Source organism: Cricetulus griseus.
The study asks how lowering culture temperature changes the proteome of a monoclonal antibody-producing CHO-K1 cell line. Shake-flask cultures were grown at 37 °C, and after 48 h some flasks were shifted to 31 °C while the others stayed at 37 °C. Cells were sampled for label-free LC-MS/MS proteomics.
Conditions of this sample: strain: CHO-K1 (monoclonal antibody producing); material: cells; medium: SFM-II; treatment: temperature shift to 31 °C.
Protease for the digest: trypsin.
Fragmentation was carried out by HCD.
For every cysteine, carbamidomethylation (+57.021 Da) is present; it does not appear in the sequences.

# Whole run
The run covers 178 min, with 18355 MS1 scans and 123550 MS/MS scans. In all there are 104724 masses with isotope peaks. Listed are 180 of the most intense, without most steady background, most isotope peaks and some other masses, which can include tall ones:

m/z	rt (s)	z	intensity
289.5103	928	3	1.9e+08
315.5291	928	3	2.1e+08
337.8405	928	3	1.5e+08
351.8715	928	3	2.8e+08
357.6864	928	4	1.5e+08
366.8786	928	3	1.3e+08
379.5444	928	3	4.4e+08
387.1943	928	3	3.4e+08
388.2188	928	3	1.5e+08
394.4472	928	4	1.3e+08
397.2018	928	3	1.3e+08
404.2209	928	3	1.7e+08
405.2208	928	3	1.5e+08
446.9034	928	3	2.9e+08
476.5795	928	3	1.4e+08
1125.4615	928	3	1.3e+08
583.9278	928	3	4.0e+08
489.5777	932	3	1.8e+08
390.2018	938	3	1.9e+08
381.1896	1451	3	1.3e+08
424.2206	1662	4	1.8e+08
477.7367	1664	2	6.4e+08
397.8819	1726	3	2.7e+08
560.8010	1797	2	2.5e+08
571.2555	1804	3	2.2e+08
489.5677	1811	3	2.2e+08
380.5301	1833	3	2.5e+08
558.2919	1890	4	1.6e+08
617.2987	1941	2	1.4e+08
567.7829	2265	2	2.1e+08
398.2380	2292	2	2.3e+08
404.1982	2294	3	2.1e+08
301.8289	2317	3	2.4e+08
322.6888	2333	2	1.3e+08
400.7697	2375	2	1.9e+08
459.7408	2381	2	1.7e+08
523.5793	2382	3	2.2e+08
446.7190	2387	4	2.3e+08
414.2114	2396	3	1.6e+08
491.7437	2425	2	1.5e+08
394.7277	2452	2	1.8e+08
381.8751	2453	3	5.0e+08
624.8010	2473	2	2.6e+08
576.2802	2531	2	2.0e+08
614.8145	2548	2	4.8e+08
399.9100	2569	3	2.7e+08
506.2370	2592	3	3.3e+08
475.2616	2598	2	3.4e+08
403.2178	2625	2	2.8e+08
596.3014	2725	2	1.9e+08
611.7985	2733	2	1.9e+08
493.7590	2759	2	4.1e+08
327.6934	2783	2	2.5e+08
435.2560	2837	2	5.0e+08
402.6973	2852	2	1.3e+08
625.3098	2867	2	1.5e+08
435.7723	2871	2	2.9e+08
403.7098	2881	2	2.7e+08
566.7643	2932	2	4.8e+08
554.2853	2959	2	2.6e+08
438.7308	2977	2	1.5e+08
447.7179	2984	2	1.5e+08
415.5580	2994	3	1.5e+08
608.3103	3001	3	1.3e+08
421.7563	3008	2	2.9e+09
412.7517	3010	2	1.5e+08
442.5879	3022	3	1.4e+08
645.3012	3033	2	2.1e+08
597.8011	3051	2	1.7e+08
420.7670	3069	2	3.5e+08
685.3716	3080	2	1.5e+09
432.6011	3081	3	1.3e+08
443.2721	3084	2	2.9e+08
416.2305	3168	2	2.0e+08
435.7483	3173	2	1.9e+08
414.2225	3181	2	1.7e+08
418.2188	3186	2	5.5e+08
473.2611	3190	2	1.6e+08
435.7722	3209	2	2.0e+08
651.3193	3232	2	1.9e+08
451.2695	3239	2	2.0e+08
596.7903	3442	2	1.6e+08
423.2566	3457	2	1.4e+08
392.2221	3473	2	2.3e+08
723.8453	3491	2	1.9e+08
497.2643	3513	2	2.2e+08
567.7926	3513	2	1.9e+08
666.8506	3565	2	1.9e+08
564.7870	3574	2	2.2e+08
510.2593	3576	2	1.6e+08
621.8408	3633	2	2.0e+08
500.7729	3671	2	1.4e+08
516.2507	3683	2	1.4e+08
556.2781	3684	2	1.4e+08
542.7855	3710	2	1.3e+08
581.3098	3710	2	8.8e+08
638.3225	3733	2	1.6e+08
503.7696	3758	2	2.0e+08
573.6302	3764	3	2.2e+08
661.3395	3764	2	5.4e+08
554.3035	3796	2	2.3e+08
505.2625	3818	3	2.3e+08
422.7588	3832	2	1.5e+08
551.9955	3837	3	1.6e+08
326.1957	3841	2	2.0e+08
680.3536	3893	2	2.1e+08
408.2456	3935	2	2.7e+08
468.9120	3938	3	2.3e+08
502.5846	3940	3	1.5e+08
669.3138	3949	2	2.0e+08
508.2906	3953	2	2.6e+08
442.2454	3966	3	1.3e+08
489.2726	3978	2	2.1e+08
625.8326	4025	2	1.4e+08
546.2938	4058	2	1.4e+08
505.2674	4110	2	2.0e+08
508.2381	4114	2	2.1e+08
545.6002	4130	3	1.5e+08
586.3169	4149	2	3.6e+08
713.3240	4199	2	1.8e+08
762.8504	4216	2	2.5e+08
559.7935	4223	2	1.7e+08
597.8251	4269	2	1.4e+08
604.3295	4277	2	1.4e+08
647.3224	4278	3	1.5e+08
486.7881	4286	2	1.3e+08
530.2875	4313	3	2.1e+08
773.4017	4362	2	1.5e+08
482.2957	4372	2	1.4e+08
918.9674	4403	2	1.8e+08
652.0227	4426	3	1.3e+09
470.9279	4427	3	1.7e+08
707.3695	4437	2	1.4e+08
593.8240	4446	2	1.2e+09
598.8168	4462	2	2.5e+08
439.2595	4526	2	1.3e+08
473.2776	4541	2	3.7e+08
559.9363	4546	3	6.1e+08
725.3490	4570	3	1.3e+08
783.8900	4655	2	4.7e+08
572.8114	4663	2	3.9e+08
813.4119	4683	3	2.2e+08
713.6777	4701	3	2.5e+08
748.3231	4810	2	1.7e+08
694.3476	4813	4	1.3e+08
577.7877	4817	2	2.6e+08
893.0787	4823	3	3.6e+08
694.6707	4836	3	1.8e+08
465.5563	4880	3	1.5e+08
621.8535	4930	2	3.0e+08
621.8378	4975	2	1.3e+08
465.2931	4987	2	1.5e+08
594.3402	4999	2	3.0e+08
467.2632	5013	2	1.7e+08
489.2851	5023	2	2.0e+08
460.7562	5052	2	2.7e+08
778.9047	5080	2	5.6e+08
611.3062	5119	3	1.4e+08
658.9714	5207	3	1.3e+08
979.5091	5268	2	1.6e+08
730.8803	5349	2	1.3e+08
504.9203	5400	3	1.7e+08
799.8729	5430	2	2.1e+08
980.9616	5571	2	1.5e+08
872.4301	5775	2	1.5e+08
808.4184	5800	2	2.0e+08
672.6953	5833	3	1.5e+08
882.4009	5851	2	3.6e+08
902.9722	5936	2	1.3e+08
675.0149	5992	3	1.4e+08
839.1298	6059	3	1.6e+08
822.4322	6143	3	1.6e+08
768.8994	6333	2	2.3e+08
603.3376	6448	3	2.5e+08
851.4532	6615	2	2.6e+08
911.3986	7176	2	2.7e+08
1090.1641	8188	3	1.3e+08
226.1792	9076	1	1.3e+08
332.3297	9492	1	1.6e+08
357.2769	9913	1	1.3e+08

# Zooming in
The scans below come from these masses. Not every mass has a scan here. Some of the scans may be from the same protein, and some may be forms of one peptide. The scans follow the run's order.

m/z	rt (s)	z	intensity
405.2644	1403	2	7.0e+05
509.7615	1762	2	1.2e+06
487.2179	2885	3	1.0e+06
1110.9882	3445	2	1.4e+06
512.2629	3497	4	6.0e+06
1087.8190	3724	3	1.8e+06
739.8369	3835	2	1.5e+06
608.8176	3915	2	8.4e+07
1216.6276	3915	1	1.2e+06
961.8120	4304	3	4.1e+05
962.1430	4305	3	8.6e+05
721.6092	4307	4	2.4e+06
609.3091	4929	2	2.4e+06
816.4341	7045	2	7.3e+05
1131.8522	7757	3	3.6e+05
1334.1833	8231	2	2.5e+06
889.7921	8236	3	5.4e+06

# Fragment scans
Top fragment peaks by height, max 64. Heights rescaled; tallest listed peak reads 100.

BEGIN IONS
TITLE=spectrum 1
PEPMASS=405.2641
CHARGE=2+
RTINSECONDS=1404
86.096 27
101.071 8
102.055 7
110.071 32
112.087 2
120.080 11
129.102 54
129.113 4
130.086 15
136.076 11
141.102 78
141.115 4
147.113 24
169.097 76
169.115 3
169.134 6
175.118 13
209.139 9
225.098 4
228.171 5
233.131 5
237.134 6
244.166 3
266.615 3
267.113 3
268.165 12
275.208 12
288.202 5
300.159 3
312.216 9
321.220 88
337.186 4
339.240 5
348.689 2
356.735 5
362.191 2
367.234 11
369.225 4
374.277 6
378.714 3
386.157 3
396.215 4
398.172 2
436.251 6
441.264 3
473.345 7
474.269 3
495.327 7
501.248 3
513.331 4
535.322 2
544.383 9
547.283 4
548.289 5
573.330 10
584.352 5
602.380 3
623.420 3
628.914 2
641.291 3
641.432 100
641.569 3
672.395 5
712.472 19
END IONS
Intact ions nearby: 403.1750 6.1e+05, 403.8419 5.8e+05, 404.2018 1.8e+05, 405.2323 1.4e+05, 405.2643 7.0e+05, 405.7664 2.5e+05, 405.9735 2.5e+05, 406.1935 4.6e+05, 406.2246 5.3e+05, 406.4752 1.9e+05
Candidate peptides:
1) PAPAVVKK [0.99]
Protein: 60S ribosomal protein L7a (Rpl7a, A0A8C2M728)
Marked peaks: 641.432 y6, 321.220 y6 2+, 141.102 a2, 169.097 b2, 129.102 y1-H2O, 147.113 y1, 712.472 y7, 130.086 y1-NH3, 268.165 int. PAV, 275.208 y2, 367.234 int. PAVV, 544.383 y5, 495.327 int. PAVVK, 473.345 y4, 436.251 b5, 374.277 y3, 228.171 int. VK, 356.735 y7 2+, 337.186 b4, 535.322 b6

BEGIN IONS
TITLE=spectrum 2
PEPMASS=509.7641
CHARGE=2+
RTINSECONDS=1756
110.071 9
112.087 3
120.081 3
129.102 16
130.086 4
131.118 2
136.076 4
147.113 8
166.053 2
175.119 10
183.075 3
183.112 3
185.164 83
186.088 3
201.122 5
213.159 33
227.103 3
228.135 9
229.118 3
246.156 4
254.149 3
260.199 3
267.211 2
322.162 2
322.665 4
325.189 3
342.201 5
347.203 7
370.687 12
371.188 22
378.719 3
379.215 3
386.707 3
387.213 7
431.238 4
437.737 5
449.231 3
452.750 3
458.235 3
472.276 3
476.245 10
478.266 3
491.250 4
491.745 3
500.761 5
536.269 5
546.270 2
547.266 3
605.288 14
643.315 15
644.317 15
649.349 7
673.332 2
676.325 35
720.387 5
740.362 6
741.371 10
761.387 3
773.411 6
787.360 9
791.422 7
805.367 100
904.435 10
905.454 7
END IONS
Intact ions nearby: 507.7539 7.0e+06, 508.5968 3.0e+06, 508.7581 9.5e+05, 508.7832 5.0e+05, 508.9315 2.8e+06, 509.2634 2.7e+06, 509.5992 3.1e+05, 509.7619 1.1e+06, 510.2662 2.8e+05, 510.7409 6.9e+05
Candidate peptides:
1) LVEAEETAR selected as M+1 [0.99]
Protein: Cell cycle and apoptosis regulator protein 2 isoform X2 (Ccar2, A0A9J7F066)
Marked peaks: 805.367 y7, 185.164 a2, 676.325 y6, 213.159 b2, 605.288 y5, 904.435 y8, 175.119 y1, 476.245 y4, 787.360 y7-H2O, 347.203 y3, 342.201 b3, 201.122 int. VE-CO, 246.156 y2, 229.118 int. VE, 112.087 imm. R-NH3, 458.235 y4-H2O

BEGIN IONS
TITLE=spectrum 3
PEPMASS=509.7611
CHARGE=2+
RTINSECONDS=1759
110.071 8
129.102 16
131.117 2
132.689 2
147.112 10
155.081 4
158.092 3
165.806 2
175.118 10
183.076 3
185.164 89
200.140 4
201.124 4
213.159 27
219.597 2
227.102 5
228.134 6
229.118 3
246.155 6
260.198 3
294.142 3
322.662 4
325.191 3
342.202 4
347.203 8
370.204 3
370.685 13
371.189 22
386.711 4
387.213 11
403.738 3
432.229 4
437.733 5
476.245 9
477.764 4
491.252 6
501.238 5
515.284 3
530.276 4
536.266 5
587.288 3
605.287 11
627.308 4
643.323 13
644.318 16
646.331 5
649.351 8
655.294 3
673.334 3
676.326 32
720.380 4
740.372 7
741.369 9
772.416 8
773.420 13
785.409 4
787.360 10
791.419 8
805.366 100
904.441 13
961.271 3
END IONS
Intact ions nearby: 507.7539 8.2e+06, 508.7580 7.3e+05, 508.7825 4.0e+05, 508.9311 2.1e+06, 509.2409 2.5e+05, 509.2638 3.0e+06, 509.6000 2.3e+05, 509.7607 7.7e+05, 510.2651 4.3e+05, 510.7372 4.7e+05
Candidate peptides:
1) LVEAEETAR selected as M+1 [0.99]
Protein: Cell cycle and apoptosis regulator protein 2 isoform X2 (Ccar2, A0A9J7F066)
Marked peaks: 805.366 y7, 185.164 a2, 676.326 y6, 213.159 b2, 904.441 y8, 605.287 y5, 175.118 y1, 787.360 y7-H2O, 476.245 y4, 347.203 y3, 246.155 y2, 201.124 int. VE-CO, 342.202 b3, 294.142 y5-H2O 2+, 229.118 int. VE, 158.092 y1-NH3

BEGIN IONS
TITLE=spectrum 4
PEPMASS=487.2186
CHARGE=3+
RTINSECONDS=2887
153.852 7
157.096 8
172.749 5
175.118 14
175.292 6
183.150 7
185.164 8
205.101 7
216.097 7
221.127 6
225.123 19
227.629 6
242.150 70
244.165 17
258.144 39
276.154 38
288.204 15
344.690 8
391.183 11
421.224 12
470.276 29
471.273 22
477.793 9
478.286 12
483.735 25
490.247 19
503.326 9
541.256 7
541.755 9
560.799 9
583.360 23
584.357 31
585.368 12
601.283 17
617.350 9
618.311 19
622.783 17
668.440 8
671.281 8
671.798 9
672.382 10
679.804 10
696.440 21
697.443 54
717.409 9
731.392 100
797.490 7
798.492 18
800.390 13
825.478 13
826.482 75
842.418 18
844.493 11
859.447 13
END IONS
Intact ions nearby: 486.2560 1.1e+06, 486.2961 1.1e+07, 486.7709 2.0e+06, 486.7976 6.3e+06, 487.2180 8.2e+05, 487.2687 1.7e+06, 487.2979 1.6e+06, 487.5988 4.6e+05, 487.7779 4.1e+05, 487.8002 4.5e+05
Candidate peptides:
1) TNYDDRYDEIR [0.90]
Protein: 60S ribosomal protein L7a (Rpl7a, A0A8C2M728) (or a close relative)
Marked peaks: 483.735 y7 2+, 622.783 y9 2+, 288.204 y2, 175.118 y1, 679.804 y10 2+, 541.755 y8 2+ isotope, 671.281 y10-NH3 2+, 541.256 y8 2+, 216.097 b2

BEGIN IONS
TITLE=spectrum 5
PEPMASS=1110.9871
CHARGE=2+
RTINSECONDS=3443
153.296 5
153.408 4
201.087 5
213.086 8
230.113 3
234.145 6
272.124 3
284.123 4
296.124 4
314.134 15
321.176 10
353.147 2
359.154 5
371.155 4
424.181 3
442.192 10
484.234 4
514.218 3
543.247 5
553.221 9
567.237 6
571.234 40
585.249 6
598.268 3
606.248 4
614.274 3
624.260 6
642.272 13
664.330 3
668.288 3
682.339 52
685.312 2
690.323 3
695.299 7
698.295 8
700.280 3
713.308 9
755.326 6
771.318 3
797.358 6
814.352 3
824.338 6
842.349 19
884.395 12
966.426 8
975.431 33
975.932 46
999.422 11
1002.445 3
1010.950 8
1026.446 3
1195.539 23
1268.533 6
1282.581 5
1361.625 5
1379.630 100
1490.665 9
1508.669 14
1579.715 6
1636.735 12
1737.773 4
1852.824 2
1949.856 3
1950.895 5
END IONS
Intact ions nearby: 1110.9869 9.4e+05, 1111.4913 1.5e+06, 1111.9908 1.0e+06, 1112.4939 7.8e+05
Candidate peptides:
1) EAAPDTGAEPSPVDSDPTYSSK [0.99]
Protein: Cell cycle and apoptosis regulator protein 2 isoform X2 (Ccar2, A0A9J7F066)
Marked peaks: 1379.630 y13, 682.339 y6, 975.932 y19 2+ isotope, 571.234 int. PDTGAE, 975.431 y19 2+, 1195.539 y11, 842.349 b9, 314.134 int. PDT, 1508.669 y14, 642.272 b7, 1636.735 y16, 884.395 y8, 999.422 y9, 321.176 y3, 442.192 int. PDTGA, 713.308 b8, 1490.665 y14-H2O, 966.426 y19-H2O 2+, 1010.950 y20 2+, 213.086 int. PD, 695.299 b8-H2O, 624.260 b7-H2O, 1579.715 y15, 824.338 b9-H2O, 585.249 b6, 234.145 y2, 567.237 b6-H2O, 797.358 y7, 359.154 int. TGAE, 201.087 b2, 1282.581 y12, 1361.625 y13-H2O, 1737.773 b18, 371.155 int. PDTG, 296.124 int. PDT-H2O, 484.234 y4, 284.123 int. APD, 690.323 y13 2+, 230.113 int. TGA, 1949.856 y19, 272.124 b3, 664.330 y6-H2O, 1026.446 b11, 1002.445 y20-NH3 2+, 814.352 a9, 598.268 y11 2+, 614.274 a7, 685.312 a8, 1852.824 y18

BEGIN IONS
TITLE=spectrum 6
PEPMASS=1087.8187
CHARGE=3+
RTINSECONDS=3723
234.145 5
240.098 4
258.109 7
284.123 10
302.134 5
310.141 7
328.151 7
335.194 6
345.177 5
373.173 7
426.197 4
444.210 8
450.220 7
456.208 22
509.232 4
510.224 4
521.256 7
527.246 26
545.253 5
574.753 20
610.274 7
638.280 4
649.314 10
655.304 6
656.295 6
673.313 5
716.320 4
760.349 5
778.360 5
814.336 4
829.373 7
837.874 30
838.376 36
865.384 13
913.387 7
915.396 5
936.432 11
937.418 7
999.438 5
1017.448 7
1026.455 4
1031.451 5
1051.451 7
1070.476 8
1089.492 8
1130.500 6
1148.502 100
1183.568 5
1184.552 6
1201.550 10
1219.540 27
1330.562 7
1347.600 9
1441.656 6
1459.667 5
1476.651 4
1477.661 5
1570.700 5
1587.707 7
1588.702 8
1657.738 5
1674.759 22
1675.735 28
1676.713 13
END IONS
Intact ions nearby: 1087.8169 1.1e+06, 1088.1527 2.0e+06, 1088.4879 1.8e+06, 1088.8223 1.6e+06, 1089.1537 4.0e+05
Candidate peptides:
1) ATEAATQSQEALGEAEPTEQAPDASEQADTSK [0.99]
Protein: Cell cycle and apoptosis regulator protein 2 isoform X2 (Ccar2, A0A9J7F066)
Marked peaks: 1148.502 y11, 838.376 y16 2+ isotope, 837.874 y16 2+, 1219.540 y12, 527.246 b6-H2O, 1674.759 y16, 456.208 int. PTEQ, 574.753 y11 2+, 865.384 y8, 936.432 y9, 284.123 b3-H2O, 649.314 y6, 1347.600 y13, 444.210 b5, 1588.702 b16 isotope, 1070.476 b11-H2O, 1587.707 b16, 829.373 y16-NH3 2+, 328.151 int. EPT, 1017.448 b10, 521.256 y5, 373.173 b4, 310.141 int. EPT-H2O, 1051.451 y10, 450.220 y4, 1330.562 y13-NH3, 610.274 y12 2+, 258.109 int. QE, 1184.552 b12-NH3, 1441.656 b15-NH3, 655.304 b7-H2O, 335.194 y3, 1130.500 y11-H2O, 656.295 b7-NH3, 1183.568 b12-H2O, 999.438 b10-H2O, 1477.661 y14 isotope, 234.145 y2, 673.313 b7, 1570.700 b16-NH3, 302.134 b3, 778.360 y7, 1657.738 y16-NH3, 545.253 b6, 345.177 a4, 760.349 b8, 426.197 b5-H2O, 1476.651 y14, 240.098 int. QE-H2O

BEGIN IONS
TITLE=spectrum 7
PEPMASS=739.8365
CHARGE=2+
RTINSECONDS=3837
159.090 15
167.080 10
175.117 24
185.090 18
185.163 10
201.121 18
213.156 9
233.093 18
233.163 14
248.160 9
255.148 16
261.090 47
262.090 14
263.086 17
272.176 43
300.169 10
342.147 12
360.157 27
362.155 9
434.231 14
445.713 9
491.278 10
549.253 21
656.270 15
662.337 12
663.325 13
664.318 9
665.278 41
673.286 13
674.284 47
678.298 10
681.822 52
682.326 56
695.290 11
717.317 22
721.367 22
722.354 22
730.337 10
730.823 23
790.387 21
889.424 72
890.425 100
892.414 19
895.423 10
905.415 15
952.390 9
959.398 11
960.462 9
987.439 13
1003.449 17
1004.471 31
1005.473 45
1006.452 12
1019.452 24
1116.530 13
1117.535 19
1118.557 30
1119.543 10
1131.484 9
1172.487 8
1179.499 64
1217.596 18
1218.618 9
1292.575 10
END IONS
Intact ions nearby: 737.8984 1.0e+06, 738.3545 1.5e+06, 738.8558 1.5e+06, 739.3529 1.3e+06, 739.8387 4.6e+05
Candidate peptides:
1) WLCNDQIDASTR [0.99]
Protein: Protein unc-45 homolog A (Unc45a, A0A9J7FQL1)
Marked peaks: 1179.499 y10, 272.176 a2, 1019.452 y9, 175.117 y1, 730.823 parent-H2O 2+, 549.253 y5, 790.387 y7, 905.415 y8, 159.090 imm. W, 434.231 y4, 662.337 y6, 1292.575 y11, 300.169 b2

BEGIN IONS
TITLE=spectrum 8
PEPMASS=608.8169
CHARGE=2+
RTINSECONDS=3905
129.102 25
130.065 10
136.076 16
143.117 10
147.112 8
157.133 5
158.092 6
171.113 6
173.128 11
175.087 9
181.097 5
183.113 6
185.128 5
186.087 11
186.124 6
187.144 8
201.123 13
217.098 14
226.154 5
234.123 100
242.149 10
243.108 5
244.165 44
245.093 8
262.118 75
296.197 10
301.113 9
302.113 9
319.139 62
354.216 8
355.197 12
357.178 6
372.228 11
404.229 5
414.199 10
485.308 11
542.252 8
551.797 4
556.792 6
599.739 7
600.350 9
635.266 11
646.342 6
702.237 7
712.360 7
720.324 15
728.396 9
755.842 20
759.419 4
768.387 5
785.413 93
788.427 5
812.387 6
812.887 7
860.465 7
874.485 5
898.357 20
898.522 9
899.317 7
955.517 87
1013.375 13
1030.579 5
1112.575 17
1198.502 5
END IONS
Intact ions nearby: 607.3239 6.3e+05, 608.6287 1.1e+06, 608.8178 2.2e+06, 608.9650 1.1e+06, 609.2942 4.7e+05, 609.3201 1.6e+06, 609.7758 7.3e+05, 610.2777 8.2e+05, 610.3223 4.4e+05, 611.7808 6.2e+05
Candidate peptides:
1) NFGIGQDIQPK [0.99]
Protein: 60S ribosomal protein L7a (Rpl7a, A0A8C2M728)
Marked peaks: 234.123 a2, 785.413 y7, 955.517 y9, 262.118 b2, 319.139 b3, 244.165 y2, 129.102 y1-H2O, 355.197 y3-NH3, 485.308 y4, 186.087 int. GQ, 242.149 int. IQ, 143.117 int. GI-CO, 414.199 int. IGQD, 728.396 y6, 302.113 b3-NH3, 301.113 int. GQD, 147.112 y1, 245.093 b2-NH3, 354.216 y3-H2O, 171.113 int. GI, 158.092 int. GQ-CO, 357.178 int. QDI, 226.154 y2-H2O, 768.387 y7-NH3, 551.797 y10 2+

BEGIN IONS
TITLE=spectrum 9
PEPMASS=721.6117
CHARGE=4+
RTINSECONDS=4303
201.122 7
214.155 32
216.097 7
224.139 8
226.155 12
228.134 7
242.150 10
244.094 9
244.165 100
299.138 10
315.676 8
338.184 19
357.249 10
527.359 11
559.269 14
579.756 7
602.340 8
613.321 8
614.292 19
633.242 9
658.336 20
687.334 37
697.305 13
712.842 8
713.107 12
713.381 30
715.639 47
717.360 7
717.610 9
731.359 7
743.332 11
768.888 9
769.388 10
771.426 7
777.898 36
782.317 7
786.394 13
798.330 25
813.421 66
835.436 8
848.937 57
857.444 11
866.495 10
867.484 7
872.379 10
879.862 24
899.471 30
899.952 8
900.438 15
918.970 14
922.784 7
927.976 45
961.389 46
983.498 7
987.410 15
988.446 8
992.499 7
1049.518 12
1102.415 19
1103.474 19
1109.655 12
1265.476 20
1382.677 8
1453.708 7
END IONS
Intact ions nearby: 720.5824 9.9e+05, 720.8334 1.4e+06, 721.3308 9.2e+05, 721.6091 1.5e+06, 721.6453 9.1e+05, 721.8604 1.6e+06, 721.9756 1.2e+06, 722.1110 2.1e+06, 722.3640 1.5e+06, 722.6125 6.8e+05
Candidate peptides:
1) VSKDEVQNEGTAAESDNPLKEDGLLPK [0.99]
Protein: Cell cycle and apoptosis regulator protein 2 isoform X2 (Ccar2, A0A9J7F066)
Marked peaks: 244.165 y2, 813.421 y15 2+, 848.937 y16 2+, 927.976 y18 2+, 777.898 y14 2+, 713.381 y13 2+, 899.471 y17 2+, 658.336 b6, 900.438 b8, 918.970 y18-H2O 2+, 559.269 b5, 786.394 b7, 1109.655 y10, 1049.518 y20 2+, 226.155 y2-H2O, 527.359 y5, 357.249 y3, 769.388 y14-NH3 2+, 244.094 int. NE, 768.888 y14-H2O 2+, 717.610 parent-NH3 4+ isotope, 771.426 y7, 983.498 y19-H2O 2+, 216.097 int. NE-CO, 228.134 int. VQ, 992.499 y19 2+, 717.360 parent-NH3 4+

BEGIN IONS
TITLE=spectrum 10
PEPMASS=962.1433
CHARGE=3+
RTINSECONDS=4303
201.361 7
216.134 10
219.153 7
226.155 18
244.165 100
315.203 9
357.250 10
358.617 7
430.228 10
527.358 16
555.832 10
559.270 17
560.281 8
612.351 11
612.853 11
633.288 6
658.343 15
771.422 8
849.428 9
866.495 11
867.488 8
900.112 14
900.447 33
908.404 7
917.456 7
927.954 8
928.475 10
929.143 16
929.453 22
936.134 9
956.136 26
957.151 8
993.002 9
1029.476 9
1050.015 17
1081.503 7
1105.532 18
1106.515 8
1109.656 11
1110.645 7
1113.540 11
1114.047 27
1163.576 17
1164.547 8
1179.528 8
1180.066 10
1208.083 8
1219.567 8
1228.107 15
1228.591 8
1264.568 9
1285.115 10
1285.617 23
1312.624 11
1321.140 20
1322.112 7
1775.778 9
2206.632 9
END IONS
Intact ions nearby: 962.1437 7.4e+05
Against scan 9, this peptide measures about 0.99 Da heavier. The peaks in common include that scan's b5, b6, b8, y2, y3, y5, y7 and y10. Moved by the same mass, divided by the ion's charge: that scan's y16 2+ to 849.428, y18 2+ to 928.475, y19 2+ to 993.002, y20 2+ to 1050.015.
Candidate peptides:
1) VSKDEVQNEGTAAESDN(deam)PLKEDGLLPK [0.70]
Protein: Cell cycle and apoptosis regulator protein 2 isoform X2 (Ccar2, A0A9J7F066), if the peptide is right
Marked peaks: 244.165 y2, 900.447 b8, 1114.047 y21 2+, 956.136 parent-H2O 3+, 1285.617 y24 2+, 1321.140 b25 2+, 1105.532 y21-NH3 2+, 226.155 y2-H2O, 1163.576 y22 2+, 559.270 b5, 1050.015 y20 2+, 527.358 y5, 1228.107 y23 2+, 658.343 b6, 900.112 y25 3+, 612.853 y11 2+, 1109.656 y10, 1312.624 b13-NH3, 928.475 y18 2+, 430.228 b4, 357.250 y3, 216.134 int. SK, 315.203 b3, 1029.476 b9, 1775.778 b17, 849.428 y16 2+, 1264.568 b24 2+, 993.002 y19 2+, 1179.528 b22 2+, 771.422 y7, 1219.567 y23-NH3 2+

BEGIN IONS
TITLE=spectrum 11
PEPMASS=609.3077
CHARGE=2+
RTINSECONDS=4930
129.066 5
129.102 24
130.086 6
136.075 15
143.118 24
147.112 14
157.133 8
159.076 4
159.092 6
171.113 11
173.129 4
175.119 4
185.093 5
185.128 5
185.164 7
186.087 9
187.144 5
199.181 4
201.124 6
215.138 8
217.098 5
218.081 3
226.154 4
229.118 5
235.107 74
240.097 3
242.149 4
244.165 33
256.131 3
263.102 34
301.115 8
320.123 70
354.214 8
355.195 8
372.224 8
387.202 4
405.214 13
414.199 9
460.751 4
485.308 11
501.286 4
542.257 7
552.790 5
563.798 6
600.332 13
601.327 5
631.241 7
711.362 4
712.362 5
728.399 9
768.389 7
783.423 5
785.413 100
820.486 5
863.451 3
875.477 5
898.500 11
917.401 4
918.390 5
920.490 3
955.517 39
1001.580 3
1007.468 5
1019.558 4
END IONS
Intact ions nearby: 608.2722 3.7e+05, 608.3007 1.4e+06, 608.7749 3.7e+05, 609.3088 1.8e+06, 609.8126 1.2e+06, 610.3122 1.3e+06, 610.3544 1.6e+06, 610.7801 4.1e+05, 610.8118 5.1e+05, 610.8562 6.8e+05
Against scan 8, this peptide measures about 0.98 Da heavier. Shared peaks include scan 8's y1, y2, y4, y6, y7 and y9. Moved by the same mass: scan 8's b2 to 263.102, b3 to 320.123.
Candidate peptides:
1) N(deam)FGIGQDIQPK [0.98]
Protein: 60S ribosomal protein L7a (Rpl7a, A0A8C2M728)
Marked peaks: 785.413 y7, 235.107 a2, 320.123 b3, 955.517 y9, 263.102 b2, 244.165 y2, 129.102 y1-H2O, 143.118 int. GI-CO, 147.112 y1, 600.332 y5, 898.500 y8, 485.308 y4, 171.113 int. GI, 728.399 y6, 414.199 int. IGQD, 186.087 int. GQ, 301.115 int. GQD, 355.195 y3-NH3, 354.214 y3-H2O, 372.224 y3, 768.389 y7-NH3, 130.086 y1-NH3, 201.124 int. DI-CO, 229.118 int. DI, 226.154 y2-H2O, 242.149 int. IQ, 711.362 y6-NH3

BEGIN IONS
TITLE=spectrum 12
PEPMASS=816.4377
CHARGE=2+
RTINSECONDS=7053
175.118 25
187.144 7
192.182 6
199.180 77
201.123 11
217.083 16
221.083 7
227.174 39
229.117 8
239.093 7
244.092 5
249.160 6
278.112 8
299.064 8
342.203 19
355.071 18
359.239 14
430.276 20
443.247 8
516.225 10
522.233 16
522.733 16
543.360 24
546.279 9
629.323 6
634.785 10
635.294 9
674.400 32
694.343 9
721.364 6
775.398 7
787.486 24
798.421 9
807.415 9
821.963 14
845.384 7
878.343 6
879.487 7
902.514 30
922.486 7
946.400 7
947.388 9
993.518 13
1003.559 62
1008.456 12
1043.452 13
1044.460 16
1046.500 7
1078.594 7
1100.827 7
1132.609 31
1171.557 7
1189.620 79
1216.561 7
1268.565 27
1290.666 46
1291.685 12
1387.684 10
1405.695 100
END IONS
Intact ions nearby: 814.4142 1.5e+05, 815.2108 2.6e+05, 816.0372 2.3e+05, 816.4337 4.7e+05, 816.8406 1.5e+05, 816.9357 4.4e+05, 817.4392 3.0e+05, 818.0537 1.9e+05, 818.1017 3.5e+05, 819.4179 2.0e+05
Candidate peptides:
1) LLDTGETDLMLAALR [0.99]
Protein: Protein unc-45 homolog A (Unc45a, A0A9J7FQL1)
Marked peaks: 1405.695 y13, 1189.620 y11, 199.180 a2, 1003.559 y9, 1290.666 y12, 227.174 b2, 674.400 y6, 1132.609 y10, 902.514 y8, 175.118 y1, 543.360 y5, 787.486 y7, 430.276 y4, 342.203 b3, 217.083 int. DT, 359.239 y3, 201.123 int. LD-CO, 1387.684 y13-H2O, 694.343 y13-H2O 2+, 229.117 int. LD, 443.247 b4, 845.384 b8

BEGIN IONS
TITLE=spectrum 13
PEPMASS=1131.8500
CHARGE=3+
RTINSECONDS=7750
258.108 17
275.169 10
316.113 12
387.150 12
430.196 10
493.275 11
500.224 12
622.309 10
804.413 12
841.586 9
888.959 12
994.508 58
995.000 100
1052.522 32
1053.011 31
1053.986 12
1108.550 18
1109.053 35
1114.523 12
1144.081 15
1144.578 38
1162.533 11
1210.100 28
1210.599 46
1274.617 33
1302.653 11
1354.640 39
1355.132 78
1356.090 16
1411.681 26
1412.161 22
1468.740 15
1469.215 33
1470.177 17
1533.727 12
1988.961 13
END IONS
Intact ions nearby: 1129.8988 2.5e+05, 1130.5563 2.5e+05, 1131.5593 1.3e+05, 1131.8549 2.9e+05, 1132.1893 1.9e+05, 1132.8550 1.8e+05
Candidate peptides: not identified

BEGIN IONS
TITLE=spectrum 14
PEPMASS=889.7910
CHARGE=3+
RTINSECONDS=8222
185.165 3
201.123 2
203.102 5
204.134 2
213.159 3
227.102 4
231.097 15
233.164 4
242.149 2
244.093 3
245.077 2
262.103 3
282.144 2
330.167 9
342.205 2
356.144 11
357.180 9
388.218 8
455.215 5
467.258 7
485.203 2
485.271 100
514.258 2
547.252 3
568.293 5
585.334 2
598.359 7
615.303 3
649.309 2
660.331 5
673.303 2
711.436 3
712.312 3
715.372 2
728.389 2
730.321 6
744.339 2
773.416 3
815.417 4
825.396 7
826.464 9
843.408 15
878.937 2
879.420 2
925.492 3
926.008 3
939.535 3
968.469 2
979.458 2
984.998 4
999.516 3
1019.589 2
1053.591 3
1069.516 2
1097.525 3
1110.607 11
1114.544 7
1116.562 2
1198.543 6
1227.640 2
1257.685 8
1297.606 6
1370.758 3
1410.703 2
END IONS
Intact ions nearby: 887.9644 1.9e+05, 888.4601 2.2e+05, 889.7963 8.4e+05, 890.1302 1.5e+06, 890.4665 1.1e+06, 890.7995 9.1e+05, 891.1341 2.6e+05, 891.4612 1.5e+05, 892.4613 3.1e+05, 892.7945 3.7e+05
Candidate peptides:
1) TEVLDDGLPEEVLFGNLDLLPPSGK [0.99]
Protein: Cell cycle and apoptosis regulator protein 2 isoform X2 (Ccar2, A0A9J7F066)
Marked peaks: 485.271 y5, 231.097 b2, 843.408 b8, 356.144 int. PEE, 1110.607 y11, 826.464 y8, 330.167 b3, 388.218 y4, 1257.685 y12, 598.359 y6, 467.258 y5-H2O, 825.396 b8-H2O, 730.321 b7, 1297.606 b12, 1198.543 b11, 203.102 a2, 455.215 int. PEEV, 568.293 int. PEEVL, 815.417 a8, 227.102 int. PE, 712.312 b7-H2O, 939.535 y9, 213.159 int. VL, 185.165 int. VL-CO, 711.436 y7, 1053.591 y10, 1370.758 y13, 204.134 y2, 673.303 b6, 1069.516 b10, 1410.703 b13, 282.144 int. PPS

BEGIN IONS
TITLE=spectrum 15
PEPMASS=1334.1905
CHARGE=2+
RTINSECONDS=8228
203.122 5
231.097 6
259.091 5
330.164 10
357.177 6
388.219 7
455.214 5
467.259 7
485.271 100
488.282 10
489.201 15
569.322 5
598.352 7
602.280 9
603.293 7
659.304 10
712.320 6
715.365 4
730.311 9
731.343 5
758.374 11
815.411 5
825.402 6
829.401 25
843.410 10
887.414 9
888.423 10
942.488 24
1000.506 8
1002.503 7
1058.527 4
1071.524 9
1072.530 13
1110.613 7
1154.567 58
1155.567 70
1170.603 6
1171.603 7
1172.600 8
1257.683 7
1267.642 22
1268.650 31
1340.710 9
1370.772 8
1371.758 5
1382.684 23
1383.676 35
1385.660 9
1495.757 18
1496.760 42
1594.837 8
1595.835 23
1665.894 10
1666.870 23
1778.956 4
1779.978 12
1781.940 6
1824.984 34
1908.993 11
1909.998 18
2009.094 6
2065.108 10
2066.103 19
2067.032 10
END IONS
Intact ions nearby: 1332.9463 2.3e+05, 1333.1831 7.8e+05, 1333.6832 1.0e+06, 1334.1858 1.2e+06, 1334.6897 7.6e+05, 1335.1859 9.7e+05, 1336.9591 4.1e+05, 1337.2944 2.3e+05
The same neutral mass as scan 14, at another charge and at about the same time. The peaks in common include that scan's b3, b8, y4, y5, y6, y11, y12 and y13.
Candidate peptides:
1) TEVLDDGLPEEVLFGNLDLLPPSGK [0.90]
Protein: Cell cycle and apoptosis regulator protein 2 isoform X2 (Ccar2, A0A9J7F066)
Marked peaks: 485.271 y5, 1824.984 y17, 843.410 b8, 330.164 b3, 1370.772 y13, 388.219 y4, 1257.683 y12, 598.352 y6, 467.259 y5-H2O, 1110.613 y11, 712.320 b7-H2O, 825.402 b8-H2O, 231.097 b2, 815.411 a8, 455.214 int. PEEV, 715.365 int. PEEVLF
Another precursor seems to contribute: MVEEIGVELAVLDLPDLPEDELAR (2+, m/z 1333.18): 488.282 y4, 489.201 b4, 602.280 b5, 659.304 b6, 758.374 b7, 829.401 y7, 887.414 b8, 942.488 y8, 1000.506 b9, 1154.567 y10, 1170.603 b11, 1382.684 y12, 1495.757 y13, 1594.837 y14, 1778.956 y16

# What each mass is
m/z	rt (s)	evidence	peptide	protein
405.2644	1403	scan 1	PAPAVVKK	Rpl7a
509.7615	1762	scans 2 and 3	LVEAEETAR selected as M+1	Ccar2
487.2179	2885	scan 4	TNYDDRYDEIR	Rpl7a (or a close relative)
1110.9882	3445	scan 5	EAAPDTGAEPSPVDSDPTYSSK	Ccar2
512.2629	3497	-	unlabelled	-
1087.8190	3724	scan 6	ATEAATQSQEALGEAEPTEQAPDASEQADTSK	Ccar2
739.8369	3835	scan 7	WLCNDQIDASTR	Unc45a
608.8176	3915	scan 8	NFGIGQDIQPK	Rpl7a
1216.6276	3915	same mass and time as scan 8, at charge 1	NFGIGQDIQPK	Rpl7a
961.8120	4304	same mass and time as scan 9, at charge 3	VSKDEVQNEGTAAESDNPLKEDGLLPK	Ccar2
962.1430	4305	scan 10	VSKDEVQNEGTAAESDN(deam)PLKEDGLLPK (uncertain)	Ccar2, if the peptide is right
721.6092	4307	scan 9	VSKDEVQNEGTAAESDNPLKEDGLLPK	Ccar2
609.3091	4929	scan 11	N(deam)FGIGQDIQPK	Rpl7a
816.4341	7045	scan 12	LLDTGETDLMLAALR	Unc45a
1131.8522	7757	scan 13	unlabelled	-
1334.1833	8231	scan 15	TEVLDDGLPEEVLFGNLDLLPPSGK	Ccar2
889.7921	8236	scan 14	TEVLDDGLPEEVLFGNLDLLPPSGK	Ccar2

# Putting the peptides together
- Scans 1, 4, 8 and 11: 3 peptides of 60S ribosomal protein L7a (Rpl7a, A0A8C2M728). These scans cover residues 14-21, 38-48 and 224-234 of its 266 residues. 1 of the peptides could also come from a close relative.
- Scans 2, 3, 5, 6, 9, 14 and 15: 5 peptides of Cell cycle and apoptosis regulator protein 2 isoform X2 (Ccar2, A0A9J7F066). These scans cover residues 332-353, 491-522, 634-660, 801-825 and 905-913 of its 960 residues. Scan 10 may belong here too.
- Scans 7 and 12: 2 peptides of Protein unc-45 homolog A (Unc45a, A0A9J7FQL1). These scans cover residues 245-259 and 575-586 of its 986 residues.